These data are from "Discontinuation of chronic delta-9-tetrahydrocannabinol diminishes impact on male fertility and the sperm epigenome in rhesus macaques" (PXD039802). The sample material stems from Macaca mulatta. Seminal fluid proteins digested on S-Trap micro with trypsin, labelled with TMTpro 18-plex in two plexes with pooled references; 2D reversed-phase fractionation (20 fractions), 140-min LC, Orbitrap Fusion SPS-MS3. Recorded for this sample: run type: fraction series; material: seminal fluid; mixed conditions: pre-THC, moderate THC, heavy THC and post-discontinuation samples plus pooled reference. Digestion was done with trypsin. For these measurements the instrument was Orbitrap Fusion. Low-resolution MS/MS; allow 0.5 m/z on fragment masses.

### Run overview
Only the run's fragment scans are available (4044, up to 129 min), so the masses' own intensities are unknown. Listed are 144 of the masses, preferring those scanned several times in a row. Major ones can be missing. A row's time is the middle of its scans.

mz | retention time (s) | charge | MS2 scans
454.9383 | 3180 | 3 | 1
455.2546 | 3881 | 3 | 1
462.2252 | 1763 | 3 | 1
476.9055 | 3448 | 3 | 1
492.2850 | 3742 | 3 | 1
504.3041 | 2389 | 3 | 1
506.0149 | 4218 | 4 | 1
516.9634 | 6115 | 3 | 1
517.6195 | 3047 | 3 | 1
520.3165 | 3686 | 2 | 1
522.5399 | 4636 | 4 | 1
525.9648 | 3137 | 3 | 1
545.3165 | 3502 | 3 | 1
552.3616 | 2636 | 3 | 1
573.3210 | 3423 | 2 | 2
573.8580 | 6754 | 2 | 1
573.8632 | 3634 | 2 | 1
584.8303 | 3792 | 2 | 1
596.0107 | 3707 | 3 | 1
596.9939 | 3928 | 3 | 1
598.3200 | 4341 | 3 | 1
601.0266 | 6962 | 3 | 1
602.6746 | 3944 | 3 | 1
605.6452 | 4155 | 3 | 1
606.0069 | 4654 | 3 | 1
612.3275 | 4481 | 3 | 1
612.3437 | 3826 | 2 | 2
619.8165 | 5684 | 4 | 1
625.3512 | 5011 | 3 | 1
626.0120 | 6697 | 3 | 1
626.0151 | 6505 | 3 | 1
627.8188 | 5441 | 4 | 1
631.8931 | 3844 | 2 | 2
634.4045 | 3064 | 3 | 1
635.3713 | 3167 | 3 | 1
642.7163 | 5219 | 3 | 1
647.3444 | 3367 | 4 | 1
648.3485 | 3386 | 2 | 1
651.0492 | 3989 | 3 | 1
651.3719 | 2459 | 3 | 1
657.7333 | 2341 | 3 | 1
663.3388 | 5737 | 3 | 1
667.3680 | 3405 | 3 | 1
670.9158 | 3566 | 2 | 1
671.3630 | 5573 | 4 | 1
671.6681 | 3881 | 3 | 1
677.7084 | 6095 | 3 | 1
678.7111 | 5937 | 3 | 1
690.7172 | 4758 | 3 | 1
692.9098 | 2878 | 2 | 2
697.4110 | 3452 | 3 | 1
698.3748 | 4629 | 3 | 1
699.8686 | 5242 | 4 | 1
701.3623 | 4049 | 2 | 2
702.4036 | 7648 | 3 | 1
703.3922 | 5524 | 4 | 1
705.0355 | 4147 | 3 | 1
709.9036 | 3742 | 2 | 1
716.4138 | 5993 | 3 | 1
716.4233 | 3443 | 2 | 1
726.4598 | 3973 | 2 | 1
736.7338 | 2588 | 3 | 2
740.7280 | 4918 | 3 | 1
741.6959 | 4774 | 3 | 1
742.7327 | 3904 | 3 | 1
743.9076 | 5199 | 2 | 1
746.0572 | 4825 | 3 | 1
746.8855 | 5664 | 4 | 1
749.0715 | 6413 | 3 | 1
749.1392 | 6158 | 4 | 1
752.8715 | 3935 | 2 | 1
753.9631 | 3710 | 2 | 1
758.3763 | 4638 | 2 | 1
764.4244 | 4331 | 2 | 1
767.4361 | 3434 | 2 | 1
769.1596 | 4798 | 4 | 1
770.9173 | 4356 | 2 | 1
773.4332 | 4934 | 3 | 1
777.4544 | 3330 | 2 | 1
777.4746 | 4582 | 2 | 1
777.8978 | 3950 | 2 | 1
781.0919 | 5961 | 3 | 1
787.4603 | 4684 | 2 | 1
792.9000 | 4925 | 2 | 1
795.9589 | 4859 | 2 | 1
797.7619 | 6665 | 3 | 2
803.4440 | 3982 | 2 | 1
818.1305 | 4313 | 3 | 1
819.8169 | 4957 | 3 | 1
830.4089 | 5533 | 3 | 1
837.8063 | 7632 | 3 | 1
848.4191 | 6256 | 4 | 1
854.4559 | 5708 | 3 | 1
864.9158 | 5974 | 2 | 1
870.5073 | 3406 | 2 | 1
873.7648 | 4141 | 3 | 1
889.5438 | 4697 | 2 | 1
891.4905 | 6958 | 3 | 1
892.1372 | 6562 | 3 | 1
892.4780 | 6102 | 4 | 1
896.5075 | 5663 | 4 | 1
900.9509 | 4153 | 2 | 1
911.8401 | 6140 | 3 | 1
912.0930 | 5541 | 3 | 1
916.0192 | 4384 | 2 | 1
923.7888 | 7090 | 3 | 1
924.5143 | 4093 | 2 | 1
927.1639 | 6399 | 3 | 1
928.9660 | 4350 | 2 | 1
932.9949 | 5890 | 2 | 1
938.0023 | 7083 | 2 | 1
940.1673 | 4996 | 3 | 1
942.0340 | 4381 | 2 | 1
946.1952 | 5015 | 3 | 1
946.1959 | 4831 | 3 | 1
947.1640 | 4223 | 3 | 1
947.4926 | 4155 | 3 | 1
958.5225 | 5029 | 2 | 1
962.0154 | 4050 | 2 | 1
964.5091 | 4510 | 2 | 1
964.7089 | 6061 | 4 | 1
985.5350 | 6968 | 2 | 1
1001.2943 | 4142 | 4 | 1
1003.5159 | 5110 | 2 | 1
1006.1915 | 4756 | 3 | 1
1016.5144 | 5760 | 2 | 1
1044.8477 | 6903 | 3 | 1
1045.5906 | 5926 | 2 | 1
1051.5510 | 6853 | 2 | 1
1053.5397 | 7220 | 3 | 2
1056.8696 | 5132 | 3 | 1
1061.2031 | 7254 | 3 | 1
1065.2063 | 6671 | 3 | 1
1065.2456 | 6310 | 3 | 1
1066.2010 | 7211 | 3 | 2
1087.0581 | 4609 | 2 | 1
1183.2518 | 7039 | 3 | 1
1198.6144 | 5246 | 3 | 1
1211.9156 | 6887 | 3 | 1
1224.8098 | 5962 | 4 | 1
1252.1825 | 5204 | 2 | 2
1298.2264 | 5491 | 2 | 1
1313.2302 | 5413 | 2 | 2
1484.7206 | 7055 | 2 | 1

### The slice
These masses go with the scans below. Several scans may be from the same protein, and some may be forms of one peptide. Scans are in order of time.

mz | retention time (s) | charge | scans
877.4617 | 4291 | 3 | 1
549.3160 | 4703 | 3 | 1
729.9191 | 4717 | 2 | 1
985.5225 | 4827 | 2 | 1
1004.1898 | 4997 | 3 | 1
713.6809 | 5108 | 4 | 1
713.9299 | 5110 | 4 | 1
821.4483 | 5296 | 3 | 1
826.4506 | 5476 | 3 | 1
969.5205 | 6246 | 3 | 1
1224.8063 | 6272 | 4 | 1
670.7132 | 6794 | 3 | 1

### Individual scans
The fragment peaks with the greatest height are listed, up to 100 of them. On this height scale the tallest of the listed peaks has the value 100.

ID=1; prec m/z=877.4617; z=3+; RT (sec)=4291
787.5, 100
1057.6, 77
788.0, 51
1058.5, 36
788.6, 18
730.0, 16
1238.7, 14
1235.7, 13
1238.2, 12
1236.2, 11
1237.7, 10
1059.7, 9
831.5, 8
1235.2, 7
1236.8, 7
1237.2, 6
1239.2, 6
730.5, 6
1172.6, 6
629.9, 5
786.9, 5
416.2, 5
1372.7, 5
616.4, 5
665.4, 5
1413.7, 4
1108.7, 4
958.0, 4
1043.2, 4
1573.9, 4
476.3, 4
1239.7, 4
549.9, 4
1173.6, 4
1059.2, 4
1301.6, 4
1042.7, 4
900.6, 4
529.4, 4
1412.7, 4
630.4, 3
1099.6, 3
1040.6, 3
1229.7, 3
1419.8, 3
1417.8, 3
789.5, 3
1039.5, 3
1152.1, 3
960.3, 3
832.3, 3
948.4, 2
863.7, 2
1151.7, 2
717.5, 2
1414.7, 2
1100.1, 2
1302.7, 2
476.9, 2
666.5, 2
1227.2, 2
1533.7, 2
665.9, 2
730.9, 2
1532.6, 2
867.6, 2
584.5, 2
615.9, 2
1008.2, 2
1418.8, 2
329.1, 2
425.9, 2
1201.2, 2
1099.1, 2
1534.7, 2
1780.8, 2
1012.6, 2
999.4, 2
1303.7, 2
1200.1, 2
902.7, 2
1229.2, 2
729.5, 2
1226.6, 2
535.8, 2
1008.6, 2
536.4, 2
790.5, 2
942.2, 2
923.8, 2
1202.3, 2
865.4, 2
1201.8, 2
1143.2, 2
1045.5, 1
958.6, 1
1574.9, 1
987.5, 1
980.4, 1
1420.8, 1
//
Rank 1: (tmtpro)-K(tmtpro)LTFC(cam)AEDPENTSISPGR, probability 0.99
Source protein: Endothelial lipase (LIPG, F6QUF1)
Ions assigned: 787.5 b8 2+, 1057.6 y10, 1058.5 y10 M+1, 730.0 b7 2+, 831.5 y8, 1172.6 y11, 629.9 b5 2+, 416.2 y4, 1372.7 y13, 616.4 y6, 665.4 b6 2+, 1573.9 b8, 476.3 b3 2+, 549.9 b4 2+, 1173.6 y11 M+1, 1301.6 y12, 900.6 b10 2+, 832.3 y8 M+1, 1151.7 b15 2+, 717.5 y7, 1302.7 y12 M+1, 1533.7 y14 M+1, 1532.6 y14, 1574.9 b8 M+1

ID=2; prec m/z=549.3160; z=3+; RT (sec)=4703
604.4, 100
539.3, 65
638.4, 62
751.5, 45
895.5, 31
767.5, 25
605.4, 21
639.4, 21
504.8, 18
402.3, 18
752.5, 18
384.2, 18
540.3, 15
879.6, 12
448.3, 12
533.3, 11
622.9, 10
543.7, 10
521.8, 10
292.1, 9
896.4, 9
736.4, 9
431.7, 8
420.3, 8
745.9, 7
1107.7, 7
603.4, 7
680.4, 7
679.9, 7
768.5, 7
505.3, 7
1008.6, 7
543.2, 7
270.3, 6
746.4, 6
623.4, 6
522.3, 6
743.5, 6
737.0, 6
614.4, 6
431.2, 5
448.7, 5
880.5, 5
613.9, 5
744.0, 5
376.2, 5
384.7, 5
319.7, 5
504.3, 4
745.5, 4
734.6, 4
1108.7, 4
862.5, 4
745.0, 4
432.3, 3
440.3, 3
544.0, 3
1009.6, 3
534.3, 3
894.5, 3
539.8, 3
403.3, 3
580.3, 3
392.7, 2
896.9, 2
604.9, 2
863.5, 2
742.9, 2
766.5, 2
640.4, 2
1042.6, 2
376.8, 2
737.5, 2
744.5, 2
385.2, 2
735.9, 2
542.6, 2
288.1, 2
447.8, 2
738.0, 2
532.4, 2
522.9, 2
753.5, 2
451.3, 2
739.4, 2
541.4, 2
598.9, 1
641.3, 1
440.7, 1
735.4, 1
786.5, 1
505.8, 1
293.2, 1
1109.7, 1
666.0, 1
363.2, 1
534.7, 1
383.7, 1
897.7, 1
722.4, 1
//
Rank 1: (tmtpro)-DIAYQLVHNIR, probability 0.99
Source protein: Alkaline phosphatase (ALPL, A0A1D5R5B1)
Ions assigned: 604.4 b3, 539.3 y4, 638.4 y5, 751.5 y6, 895.5 b5, 767.5 b4, 639.4 y5 M+1, 504.8 b6 2+, 402.3 y3, 752.5 y6 M+1, 384.2 y3-H2O or b4 2+, 879.6 y7, 448.3 b5 2+, 533.3 b2, 622.9 b8 2+, 543.7 parent-H2O 3+, 521.8 y8 2+, 896.4 b5 M+1, 736.4 b10 2+, 420.3 b1, 1107.7 b7, 679.9 b9 2+, 768.5 b4 M+1, 1008.6 b6, 880.5 y7 M+1, 376.2 y6 2+, 319.7 y5 2+, 1108.7 b7 M+1, 440.3 y7 2+, 1009.6 b6 M+1, 534.3 b2 M+1, 403.3 y3 M+1, 1042.6 y8

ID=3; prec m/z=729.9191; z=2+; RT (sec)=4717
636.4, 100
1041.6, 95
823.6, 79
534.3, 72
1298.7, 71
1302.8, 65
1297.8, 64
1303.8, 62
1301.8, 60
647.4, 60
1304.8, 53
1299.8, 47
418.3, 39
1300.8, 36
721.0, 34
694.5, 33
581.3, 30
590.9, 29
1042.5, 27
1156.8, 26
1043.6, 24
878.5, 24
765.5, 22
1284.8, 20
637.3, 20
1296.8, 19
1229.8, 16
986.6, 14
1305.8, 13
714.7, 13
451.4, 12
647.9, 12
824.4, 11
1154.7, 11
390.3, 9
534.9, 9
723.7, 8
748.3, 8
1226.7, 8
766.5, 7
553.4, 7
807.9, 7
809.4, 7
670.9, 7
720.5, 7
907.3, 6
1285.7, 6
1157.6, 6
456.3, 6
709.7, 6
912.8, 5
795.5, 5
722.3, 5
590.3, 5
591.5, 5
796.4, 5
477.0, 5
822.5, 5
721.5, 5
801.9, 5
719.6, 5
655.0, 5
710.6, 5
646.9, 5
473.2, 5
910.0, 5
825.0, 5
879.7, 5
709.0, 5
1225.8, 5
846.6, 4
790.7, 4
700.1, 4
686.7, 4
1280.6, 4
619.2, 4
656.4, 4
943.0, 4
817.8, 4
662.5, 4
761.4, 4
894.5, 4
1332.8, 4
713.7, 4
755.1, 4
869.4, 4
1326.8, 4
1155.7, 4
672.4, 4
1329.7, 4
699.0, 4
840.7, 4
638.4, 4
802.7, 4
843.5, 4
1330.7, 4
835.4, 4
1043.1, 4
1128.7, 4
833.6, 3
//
Rank 1: (tmtpro)-LYIEYGIQR, probability 0.99
Source protein: Interleukin-1 receptor accessory protein (IL1RAP, P59822)
Ions assigned: 636.4 y5, 1041.6 y8, 823.6 b4, 418.3 b1, 721.0 parent-H2O 2+, 694.5 b3, 581.3 b2, 1042.5 y8 M+1, 1156.8 b7, 1043.6 b6, 878.5 y7, 765.5 y6, 1284.8 b8, 637.3 y5 M+1, 986.6 b5, 824.4 b4 M+1, 390.3 a1, 766.5 y6 M+1, 553.4 a2, 1285.7 b8 M+1, 1157.6 b7 M+1, 456.3 y4-NH3, 879.7 y7 M+1

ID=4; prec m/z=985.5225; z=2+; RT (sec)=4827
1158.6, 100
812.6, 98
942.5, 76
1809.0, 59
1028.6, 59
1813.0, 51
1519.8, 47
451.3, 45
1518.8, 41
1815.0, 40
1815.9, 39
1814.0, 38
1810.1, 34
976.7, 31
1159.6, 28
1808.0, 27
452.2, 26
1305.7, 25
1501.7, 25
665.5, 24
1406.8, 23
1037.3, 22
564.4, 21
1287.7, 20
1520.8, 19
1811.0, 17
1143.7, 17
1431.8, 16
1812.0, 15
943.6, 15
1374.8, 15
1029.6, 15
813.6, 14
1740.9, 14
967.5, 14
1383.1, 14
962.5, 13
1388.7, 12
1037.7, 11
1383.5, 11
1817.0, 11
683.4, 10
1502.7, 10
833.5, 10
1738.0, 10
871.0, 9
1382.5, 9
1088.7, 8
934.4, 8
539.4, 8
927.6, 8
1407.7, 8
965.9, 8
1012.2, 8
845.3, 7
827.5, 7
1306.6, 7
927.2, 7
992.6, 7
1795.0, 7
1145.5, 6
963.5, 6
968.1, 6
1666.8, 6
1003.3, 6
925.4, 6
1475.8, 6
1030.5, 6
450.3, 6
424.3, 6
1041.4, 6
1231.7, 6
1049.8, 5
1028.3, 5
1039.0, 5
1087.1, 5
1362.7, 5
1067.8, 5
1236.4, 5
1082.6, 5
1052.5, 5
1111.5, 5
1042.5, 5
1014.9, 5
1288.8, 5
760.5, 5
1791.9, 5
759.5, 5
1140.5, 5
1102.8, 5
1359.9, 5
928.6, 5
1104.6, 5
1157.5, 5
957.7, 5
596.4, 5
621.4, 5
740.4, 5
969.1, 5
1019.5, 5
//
Rank 1: (tmtpro)-FSGSGSDTDFTLK(tmtpro), probability 0.99
Source protein: IGKV2-104*01 (IGKV2-104, A0AA48PA65)
Ions assigned: 1158.6 b9, 812.6 y4, 942.5 b7, 1028.6 y6, 1519.8 b12, 451.3 y1, 1518.8 y12, 976.7 parent-H2O 2+, 1159.6 b9 M+1, 1305.7 b10, 1501.7 b12-H2O or y12-NH3, 665.5 y3, 1406.8 b11, 564.4 y2, 1287.7 y9, 1520.8 b12 M+1, 1143.7 y7, 1431.8 y11, 943.6 b7 M+1, 1374.8 y10, 1029.6 y6 M+1, 813.6 y4 M+1, 1388.7 b11-H2O, 683.4 b4, 539.4 b2, 927.6 y5, 1407.7 b11 M+1, 827.5 b6, 1306.6 b10 M+1, 424.3 a1, 1288.8 y9 M+1, 1140.5 b9-H2O, 928.6 y5 M+1, 596.4 b3, 740.4 b5

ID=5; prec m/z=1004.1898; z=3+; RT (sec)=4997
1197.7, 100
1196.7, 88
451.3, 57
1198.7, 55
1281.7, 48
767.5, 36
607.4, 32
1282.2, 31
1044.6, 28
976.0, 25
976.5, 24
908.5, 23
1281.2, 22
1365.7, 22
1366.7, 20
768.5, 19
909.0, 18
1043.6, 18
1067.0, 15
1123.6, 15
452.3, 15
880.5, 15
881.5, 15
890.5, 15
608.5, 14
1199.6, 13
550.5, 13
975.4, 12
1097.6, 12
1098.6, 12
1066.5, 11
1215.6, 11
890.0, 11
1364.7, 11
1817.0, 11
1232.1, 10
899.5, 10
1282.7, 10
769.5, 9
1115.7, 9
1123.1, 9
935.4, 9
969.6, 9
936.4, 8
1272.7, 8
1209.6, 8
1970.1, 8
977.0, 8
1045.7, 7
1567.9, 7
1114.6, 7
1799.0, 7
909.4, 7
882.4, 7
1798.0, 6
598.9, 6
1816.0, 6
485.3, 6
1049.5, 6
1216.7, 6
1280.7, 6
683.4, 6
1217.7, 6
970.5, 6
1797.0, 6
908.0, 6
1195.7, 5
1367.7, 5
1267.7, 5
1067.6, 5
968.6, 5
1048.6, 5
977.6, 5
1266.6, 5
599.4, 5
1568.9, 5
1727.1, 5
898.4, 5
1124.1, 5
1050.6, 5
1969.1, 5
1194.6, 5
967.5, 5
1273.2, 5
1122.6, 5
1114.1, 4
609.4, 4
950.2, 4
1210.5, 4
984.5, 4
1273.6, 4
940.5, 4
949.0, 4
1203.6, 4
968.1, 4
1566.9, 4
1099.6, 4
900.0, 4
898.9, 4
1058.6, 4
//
Rank 1: (tmtpro)-TYNTNAQVPDSAGTATAYLC(cam)GVK(tmtpro), probability 0.99
Source protein: Alkaline phosphatase (ALPL, A0A1D5R5B1)
Ions assigned: 1197.7 y8-H2O, 1196.7 b8, 451.3 y1, 1198.7 y8-H2O M+1, 767.5 y4, 607.4 y3, 768.5 y4 M+1, 1043.6 y6, 452.3 y1 M+1, 880.5 y5, 881.5 b5-NH3, 608.5 y3 M+1, 550.5 y2, 1097.6 b7 or y7-NH3, 1215.6 y8, 969.6 b6, 1114.6 y7, 882.4 b5-NH3 M+1, 1798.0 y15-H2O M+1, 1216.7 y8 M+1, 1280.7 b22 2+, 683.4 b3, 970.5 b6 M+1, 1797.0 y15-H2O, 908.0 y15 2+, 1122.6 b19 2+, 984.5 b17 2+, 1566.9 b12

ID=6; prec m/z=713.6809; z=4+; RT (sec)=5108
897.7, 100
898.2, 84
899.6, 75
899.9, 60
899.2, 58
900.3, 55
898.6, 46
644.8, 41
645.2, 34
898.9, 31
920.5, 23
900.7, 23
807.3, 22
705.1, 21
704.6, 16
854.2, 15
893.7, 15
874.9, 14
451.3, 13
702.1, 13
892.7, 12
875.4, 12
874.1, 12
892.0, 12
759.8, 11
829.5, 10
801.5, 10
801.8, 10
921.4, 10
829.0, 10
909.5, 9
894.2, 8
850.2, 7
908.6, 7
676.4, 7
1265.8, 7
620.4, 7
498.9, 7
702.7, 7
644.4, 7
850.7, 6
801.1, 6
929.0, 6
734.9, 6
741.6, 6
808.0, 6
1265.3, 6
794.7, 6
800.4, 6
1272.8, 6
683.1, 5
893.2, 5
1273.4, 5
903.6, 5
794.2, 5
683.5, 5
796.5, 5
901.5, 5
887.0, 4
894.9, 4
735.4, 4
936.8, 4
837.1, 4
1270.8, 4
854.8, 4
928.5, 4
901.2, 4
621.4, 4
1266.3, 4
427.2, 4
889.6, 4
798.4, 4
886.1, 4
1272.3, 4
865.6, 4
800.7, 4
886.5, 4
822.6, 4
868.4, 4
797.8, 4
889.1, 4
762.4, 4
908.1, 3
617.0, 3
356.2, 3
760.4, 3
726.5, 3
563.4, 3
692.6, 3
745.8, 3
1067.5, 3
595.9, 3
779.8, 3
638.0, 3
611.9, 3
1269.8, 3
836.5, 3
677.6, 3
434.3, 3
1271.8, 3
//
Rank 1: (tmtpro)-ELEEDFIK(tmtpro)NELK(tmtpro)K(tmtpro), probability 0.90
Source protein: Coactosin-like protein (COTL1, F7F1L7)
Ions assigned: 644.8 y8 3+, 920.5 b5, 807.3 b8 2+ or y12 3+, 451.3 y1, 921.4 b5 M+1, 676.4 b3, 1067.5 b6, 677.6 b3 M+1

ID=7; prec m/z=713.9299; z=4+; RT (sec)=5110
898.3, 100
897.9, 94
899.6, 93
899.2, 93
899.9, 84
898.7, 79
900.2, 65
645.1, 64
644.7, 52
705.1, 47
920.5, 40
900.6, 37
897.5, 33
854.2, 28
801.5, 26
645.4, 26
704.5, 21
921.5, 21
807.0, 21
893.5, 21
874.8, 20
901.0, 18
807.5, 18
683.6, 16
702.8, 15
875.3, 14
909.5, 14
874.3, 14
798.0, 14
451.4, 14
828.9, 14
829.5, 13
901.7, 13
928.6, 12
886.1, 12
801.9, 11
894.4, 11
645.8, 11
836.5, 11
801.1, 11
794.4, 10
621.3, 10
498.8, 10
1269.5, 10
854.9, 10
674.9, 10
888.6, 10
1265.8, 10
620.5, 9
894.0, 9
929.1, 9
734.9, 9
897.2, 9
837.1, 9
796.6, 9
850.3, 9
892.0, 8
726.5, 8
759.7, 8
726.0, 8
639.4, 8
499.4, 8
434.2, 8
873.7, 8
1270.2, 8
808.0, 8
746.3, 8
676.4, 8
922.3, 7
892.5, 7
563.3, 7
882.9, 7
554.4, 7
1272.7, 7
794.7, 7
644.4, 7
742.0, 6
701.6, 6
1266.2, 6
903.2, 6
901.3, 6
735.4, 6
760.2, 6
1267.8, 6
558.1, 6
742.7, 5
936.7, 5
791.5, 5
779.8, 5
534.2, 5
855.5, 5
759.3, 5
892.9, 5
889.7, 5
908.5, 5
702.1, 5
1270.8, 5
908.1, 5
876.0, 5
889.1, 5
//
Rank 1: (tmtpro)-ELEEDFIK(tmtpro)NELK(tmtpro)K(tmtpro) at M+1, probability 0.90
Source protein: Coactosin-like protein (COTL1, F7F1L7)
Ions assigned: 645.1 y8 3+, 920.5 b5, 921.5 b5 M+1, 807.0 b8 2+ or y12 3+, 451.4 y1, 928.6 b10 2+, 836.5 y6 2+, 620.5 y5 2+, 434.2 b1, 676.4 b3, 534.2 b6 2+

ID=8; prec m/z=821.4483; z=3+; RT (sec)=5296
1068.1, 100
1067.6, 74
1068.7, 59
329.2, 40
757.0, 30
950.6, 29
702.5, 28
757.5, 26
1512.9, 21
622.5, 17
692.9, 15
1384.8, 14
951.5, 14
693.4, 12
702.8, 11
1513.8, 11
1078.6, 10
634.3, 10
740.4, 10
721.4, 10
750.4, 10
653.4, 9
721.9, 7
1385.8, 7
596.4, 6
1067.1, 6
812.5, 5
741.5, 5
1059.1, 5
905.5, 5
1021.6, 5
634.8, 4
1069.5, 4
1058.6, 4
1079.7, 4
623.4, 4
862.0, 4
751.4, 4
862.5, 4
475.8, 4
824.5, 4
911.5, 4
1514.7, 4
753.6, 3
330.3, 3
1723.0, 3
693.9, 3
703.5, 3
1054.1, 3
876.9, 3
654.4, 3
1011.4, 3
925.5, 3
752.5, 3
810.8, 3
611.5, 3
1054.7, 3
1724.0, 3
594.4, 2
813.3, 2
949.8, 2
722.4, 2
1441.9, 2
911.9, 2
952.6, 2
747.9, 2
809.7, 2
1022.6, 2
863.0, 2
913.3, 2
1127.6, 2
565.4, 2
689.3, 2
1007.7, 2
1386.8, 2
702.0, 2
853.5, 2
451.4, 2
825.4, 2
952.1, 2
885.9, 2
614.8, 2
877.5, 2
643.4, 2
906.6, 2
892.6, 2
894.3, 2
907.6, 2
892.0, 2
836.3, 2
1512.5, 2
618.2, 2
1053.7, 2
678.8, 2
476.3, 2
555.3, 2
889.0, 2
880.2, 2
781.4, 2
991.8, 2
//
Rank 1: (tmtpro)-SFTLASSETGVGAPISGPGIPGR, probability 0.99
Source protein: Chitinase-3-like protein 1 (EGK_01783, A0A8J8YDZ9)
Ions assigned: 1067.6 b20 2+, 329.2 y3, 757.0 b13 2+, 950.6 y10, 1512.9 b13, 622.5 b3-H2O, 692.9 b11 2+, 1384.8 b11, 951.5 y10 M+1, 1513.8 b13 M+1, 1078.6 y12, 740.4 y8, 721.4 b12 2+, 653.4 y7, 1385.8 b11 M+1, 596.4 y6, 741.5 y8 M+1, 905.5 b16 2+, 1021.6 y11, 1058.6 b20-H2O 2+, 1079.7 y12 M+1, 623.4 b3-H2O M+1, 862.0 b15 2+, 824.5 b5, 911.5 b6, 753.6 b4, 1723.0 b15, 654.4 y7 M+1, 1724.0 b15 M+1, 1441.9 b12, 747.9 b13-H2O 2+, 1022.6 y11 M+1, 1127.6 b8, 825.4 b5 M+1

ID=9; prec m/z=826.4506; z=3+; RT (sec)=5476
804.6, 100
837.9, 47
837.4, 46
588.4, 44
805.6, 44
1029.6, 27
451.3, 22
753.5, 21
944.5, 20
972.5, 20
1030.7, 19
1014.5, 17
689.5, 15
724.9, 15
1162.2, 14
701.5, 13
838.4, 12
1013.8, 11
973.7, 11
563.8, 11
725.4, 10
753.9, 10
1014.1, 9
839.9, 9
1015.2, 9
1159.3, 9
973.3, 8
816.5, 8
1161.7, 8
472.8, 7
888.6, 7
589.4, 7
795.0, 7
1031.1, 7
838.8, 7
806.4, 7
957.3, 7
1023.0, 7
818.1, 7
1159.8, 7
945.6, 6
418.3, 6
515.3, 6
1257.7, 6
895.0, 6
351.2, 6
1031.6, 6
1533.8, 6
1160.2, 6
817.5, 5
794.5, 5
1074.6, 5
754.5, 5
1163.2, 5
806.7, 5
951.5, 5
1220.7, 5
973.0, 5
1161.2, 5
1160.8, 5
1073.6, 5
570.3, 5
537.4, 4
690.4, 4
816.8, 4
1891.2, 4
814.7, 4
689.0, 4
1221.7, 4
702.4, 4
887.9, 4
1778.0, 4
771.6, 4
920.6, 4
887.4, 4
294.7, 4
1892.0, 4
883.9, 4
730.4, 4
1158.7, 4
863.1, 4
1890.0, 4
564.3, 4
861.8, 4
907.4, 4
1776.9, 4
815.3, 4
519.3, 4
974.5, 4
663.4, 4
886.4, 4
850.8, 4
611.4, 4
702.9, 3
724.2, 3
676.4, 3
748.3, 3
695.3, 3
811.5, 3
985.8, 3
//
Rank 1: (tmtpro)-ITGLDPAGPMFEGADIHK(tmtpro), probability 0.99
Source protein: Endothelial lipase (LIPG, F6QUF1)
Ions assigned: 804.6 b5, 837.9 y13 2+, 588.4 y2, 805.6 b5 M+1, 1029.6 b8, 451.3 y1, 753.5 y11 2+, 944.5 y6, 972.5 b7, 689.5 b4, 724.9 y10 2+, 701.5 y3, 1013.8 b17 2+, 563.8 b9 2+, 816.5 y4, 472.8 y6 2+, 589.4 y2 M+1, 418.3 b1, 1257.7 b10, 895.0 y14 2+, 1533.8 b12, 951.5 y15 2+, 1220.7 y8, 1073.6 y7, 537.4 y7 2+, 690.4 b4 M+1, 1891.2 b16 M+1, 1221.7 y8 M+1, 702.4 y3 M+1, 1778.0 b15 M+1, 294.7 y2 2+, 1890.0 b16, 1776.9 b15, 519.3 b2, 702.9 b11 2+, 676.4 y9 2+

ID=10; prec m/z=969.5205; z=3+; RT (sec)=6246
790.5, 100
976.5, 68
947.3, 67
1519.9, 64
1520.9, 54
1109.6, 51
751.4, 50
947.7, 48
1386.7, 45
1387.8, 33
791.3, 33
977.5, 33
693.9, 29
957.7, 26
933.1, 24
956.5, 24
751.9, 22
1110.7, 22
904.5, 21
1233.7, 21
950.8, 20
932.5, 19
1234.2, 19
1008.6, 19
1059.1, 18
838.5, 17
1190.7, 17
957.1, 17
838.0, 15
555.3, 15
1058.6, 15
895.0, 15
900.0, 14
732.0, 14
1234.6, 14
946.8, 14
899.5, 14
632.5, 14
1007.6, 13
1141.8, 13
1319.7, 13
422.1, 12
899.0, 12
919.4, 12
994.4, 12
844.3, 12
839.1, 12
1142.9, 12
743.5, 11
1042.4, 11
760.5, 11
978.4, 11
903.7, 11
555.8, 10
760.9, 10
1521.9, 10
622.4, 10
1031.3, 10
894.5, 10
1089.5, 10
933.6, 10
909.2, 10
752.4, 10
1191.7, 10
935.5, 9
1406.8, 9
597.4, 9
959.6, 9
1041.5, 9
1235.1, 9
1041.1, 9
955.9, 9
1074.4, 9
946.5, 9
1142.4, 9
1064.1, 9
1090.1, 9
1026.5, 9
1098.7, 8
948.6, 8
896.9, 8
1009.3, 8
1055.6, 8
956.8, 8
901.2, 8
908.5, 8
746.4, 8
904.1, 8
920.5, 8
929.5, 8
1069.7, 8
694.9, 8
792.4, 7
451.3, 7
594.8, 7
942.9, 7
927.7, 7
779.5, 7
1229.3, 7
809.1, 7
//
Rank 1: (tmtpro)-DIVM(ox)TQTPLSLPVTLGEPASISC(cam)R at M+1, probability 0.99
Source protein: IGKV2-104*01 (IGKV2-104, A0AA48PA65)
Ions assigned: 790.5 y7, 976.5 y9, 1519.9 b11, 1520.9 b11 M+1, 1109.6 b7, 1386.7 y13, 1387.8 y13 M+1, 791.3 y7 M+1, 977.5 y9 M+1, 693.9 y13 2+, 1110.7 b7 M+1, 1008.6 b6, 1190.7 y11, 1058.6 b17 2+, 632.5 b3, 1319.7 b9, 422.1 y3, 899.0 y17 2+, 919.4 y8, 994.4 b16 2+, 622.4 y5, 1089.5 y10, 909.2 b14 2+, 1191.7 y11 M+1, 1406.8 b10, 1064.1 y20 2+, 920.5 y8 M+1, 779.5 b4, 809.1 b12 2+

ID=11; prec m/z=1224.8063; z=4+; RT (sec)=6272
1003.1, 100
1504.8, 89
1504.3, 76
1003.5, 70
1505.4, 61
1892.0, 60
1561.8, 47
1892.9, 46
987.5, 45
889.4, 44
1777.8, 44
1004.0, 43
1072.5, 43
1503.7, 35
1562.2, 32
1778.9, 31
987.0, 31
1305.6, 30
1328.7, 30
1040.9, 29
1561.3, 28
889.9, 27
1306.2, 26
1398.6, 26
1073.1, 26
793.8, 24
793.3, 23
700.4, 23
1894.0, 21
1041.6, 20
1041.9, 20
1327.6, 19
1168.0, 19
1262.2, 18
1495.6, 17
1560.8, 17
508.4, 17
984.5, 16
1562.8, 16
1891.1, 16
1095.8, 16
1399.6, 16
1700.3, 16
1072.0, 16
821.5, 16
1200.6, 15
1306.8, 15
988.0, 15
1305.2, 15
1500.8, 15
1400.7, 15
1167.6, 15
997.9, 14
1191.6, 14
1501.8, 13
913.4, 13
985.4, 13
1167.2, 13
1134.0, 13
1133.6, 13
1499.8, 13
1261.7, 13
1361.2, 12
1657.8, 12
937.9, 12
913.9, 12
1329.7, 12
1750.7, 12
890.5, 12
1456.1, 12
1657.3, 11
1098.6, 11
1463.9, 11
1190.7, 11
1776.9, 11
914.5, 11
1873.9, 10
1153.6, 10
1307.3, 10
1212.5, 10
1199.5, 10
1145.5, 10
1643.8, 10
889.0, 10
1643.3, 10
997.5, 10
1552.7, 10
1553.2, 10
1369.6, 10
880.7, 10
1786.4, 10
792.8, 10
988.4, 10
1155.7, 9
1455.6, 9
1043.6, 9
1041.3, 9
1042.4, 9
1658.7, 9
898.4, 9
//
Rank 1: unassigned

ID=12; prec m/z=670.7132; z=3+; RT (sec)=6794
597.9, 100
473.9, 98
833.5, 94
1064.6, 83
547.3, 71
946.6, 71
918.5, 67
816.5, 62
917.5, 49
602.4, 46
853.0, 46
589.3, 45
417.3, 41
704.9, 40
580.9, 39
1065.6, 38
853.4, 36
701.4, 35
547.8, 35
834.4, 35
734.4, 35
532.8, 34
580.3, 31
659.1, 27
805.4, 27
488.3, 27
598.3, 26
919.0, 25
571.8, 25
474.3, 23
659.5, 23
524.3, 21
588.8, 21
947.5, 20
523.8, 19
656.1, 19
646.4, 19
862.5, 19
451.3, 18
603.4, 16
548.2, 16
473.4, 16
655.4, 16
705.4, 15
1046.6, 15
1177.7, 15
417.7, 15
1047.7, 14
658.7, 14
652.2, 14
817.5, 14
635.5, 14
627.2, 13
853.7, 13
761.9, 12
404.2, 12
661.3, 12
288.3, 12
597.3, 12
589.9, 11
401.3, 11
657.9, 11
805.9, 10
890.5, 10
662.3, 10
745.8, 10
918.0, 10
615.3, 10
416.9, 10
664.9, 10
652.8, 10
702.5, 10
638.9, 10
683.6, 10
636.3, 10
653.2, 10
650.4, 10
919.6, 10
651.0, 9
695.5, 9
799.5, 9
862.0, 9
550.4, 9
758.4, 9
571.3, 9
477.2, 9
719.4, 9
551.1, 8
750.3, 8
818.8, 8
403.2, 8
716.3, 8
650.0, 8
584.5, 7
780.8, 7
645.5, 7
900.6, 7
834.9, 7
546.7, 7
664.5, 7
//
Rank 1: (tmtpro)-VSENVIFTDVNSILR, probability 0.99
Source protein: Bifunctional glutamate/proline--tRNA ligase (EPRS1, A0A5F8AMY5)
Ions assigned: 597.9 b8 2+, 833.5 b5, 1064.6 y9, 547.3 b7 2+, 946.6 b6, 918.5 b14 2+, 816.5 y7, 917.5 y8, 602.4 y5, 853.0 b13-H2O 2+, 589.3 y10 2+, 704.9 b10 2+, 1065.6 y9 M+1, 701.4 y6, 834.4 b5 M+1, 734.4 b4, 532.8 y9 2+, 488.3 y4, 947.5 b6 M+1, 603.4 y5 M+1, 655.4 b9 2+, 1177.7 y10, 817.5 y7 M+1, 761.9 b11 2+, 404.2 b1, 288.3 y2, 401.3 y3, 664.9 parent-H2O 3+, 702.5 y6 M+1, 638.9 y11 2+, 862.0 b13 2+, 716.3 b4-H2O, 584.5 y5-H2O, 900.6 y8-NH3

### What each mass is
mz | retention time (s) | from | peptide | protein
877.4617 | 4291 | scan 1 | (tmtpro)-K(tmtpro)LTFC(cam)AEDPENTSISPGR | LIPG
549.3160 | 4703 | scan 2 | (tmtpro)-DIAYQLVHNIR | ALPL
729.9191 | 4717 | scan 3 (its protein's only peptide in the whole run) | (tmtpro)-LYIEYGIQR | IL1RAP (rests on one peptide)
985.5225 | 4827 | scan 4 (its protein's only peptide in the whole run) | (tmtpro)-FSGSGSDTDFTLK(tmtpro) | IGKV2-104 (rests on one peptide)
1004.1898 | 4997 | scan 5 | (tmtpro)-TYNTNAQVPDSAGTATAYLC(cam)GVK(tmtpro) | ALPL
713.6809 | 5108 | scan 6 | (tmtpro)-ELEEDFIK(tmtpro)NELK(tmtpro)K(tmtpro) | COTL1
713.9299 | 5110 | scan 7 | (tmtpro)-ELEEDFIK(tmtpro)NELK(tmtpro)K(tmtpro) at M+1 | COTL1
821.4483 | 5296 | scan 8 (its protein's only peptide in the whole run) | (tmtpro)-SFTLASSETGVGAPISGPGIPGR | Chitinase-3-like protein 1 (A0A8J8YDZ9) (rests on one peptide)
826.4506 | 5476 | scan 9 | (tmtpro)-ITGLDPAGPMFEGADIHK(tmtpro) | LIPG
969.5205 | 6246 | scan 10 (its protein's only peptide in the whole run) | (tmtpro)-DIVM(ox)TQTPLSLPVTLGEPASISC(cam)R at M+1 | IGKV2-104 (rests on one peptide)
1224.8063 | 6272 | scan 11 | unlabelled | -
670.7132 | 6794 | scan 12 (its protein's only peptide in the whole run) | (tmtpro)-VSENVIFTDVNSILR | EPRS1 (rests on one peptide)

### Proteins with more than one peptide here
- Scans 1 and 9: 2 peptides of Endothelial lipase (LIPG, F6QUF1). These scans cover residues 189-206 and 459-476 of its 500 residues.
- Scans 2 and 5: 2 peptides of Alkaline phosphatase (ALPL, A0A1D5R5B1). These scans cover residues 100-122 and 203-213 of its 524 residues.
- Scans 4 and 10: 2 peptides of IGKV2-104*01 (IGKV2-104, A0AA48PA65). These scans cover residues 21-44 and 88-100 of its 122 residues.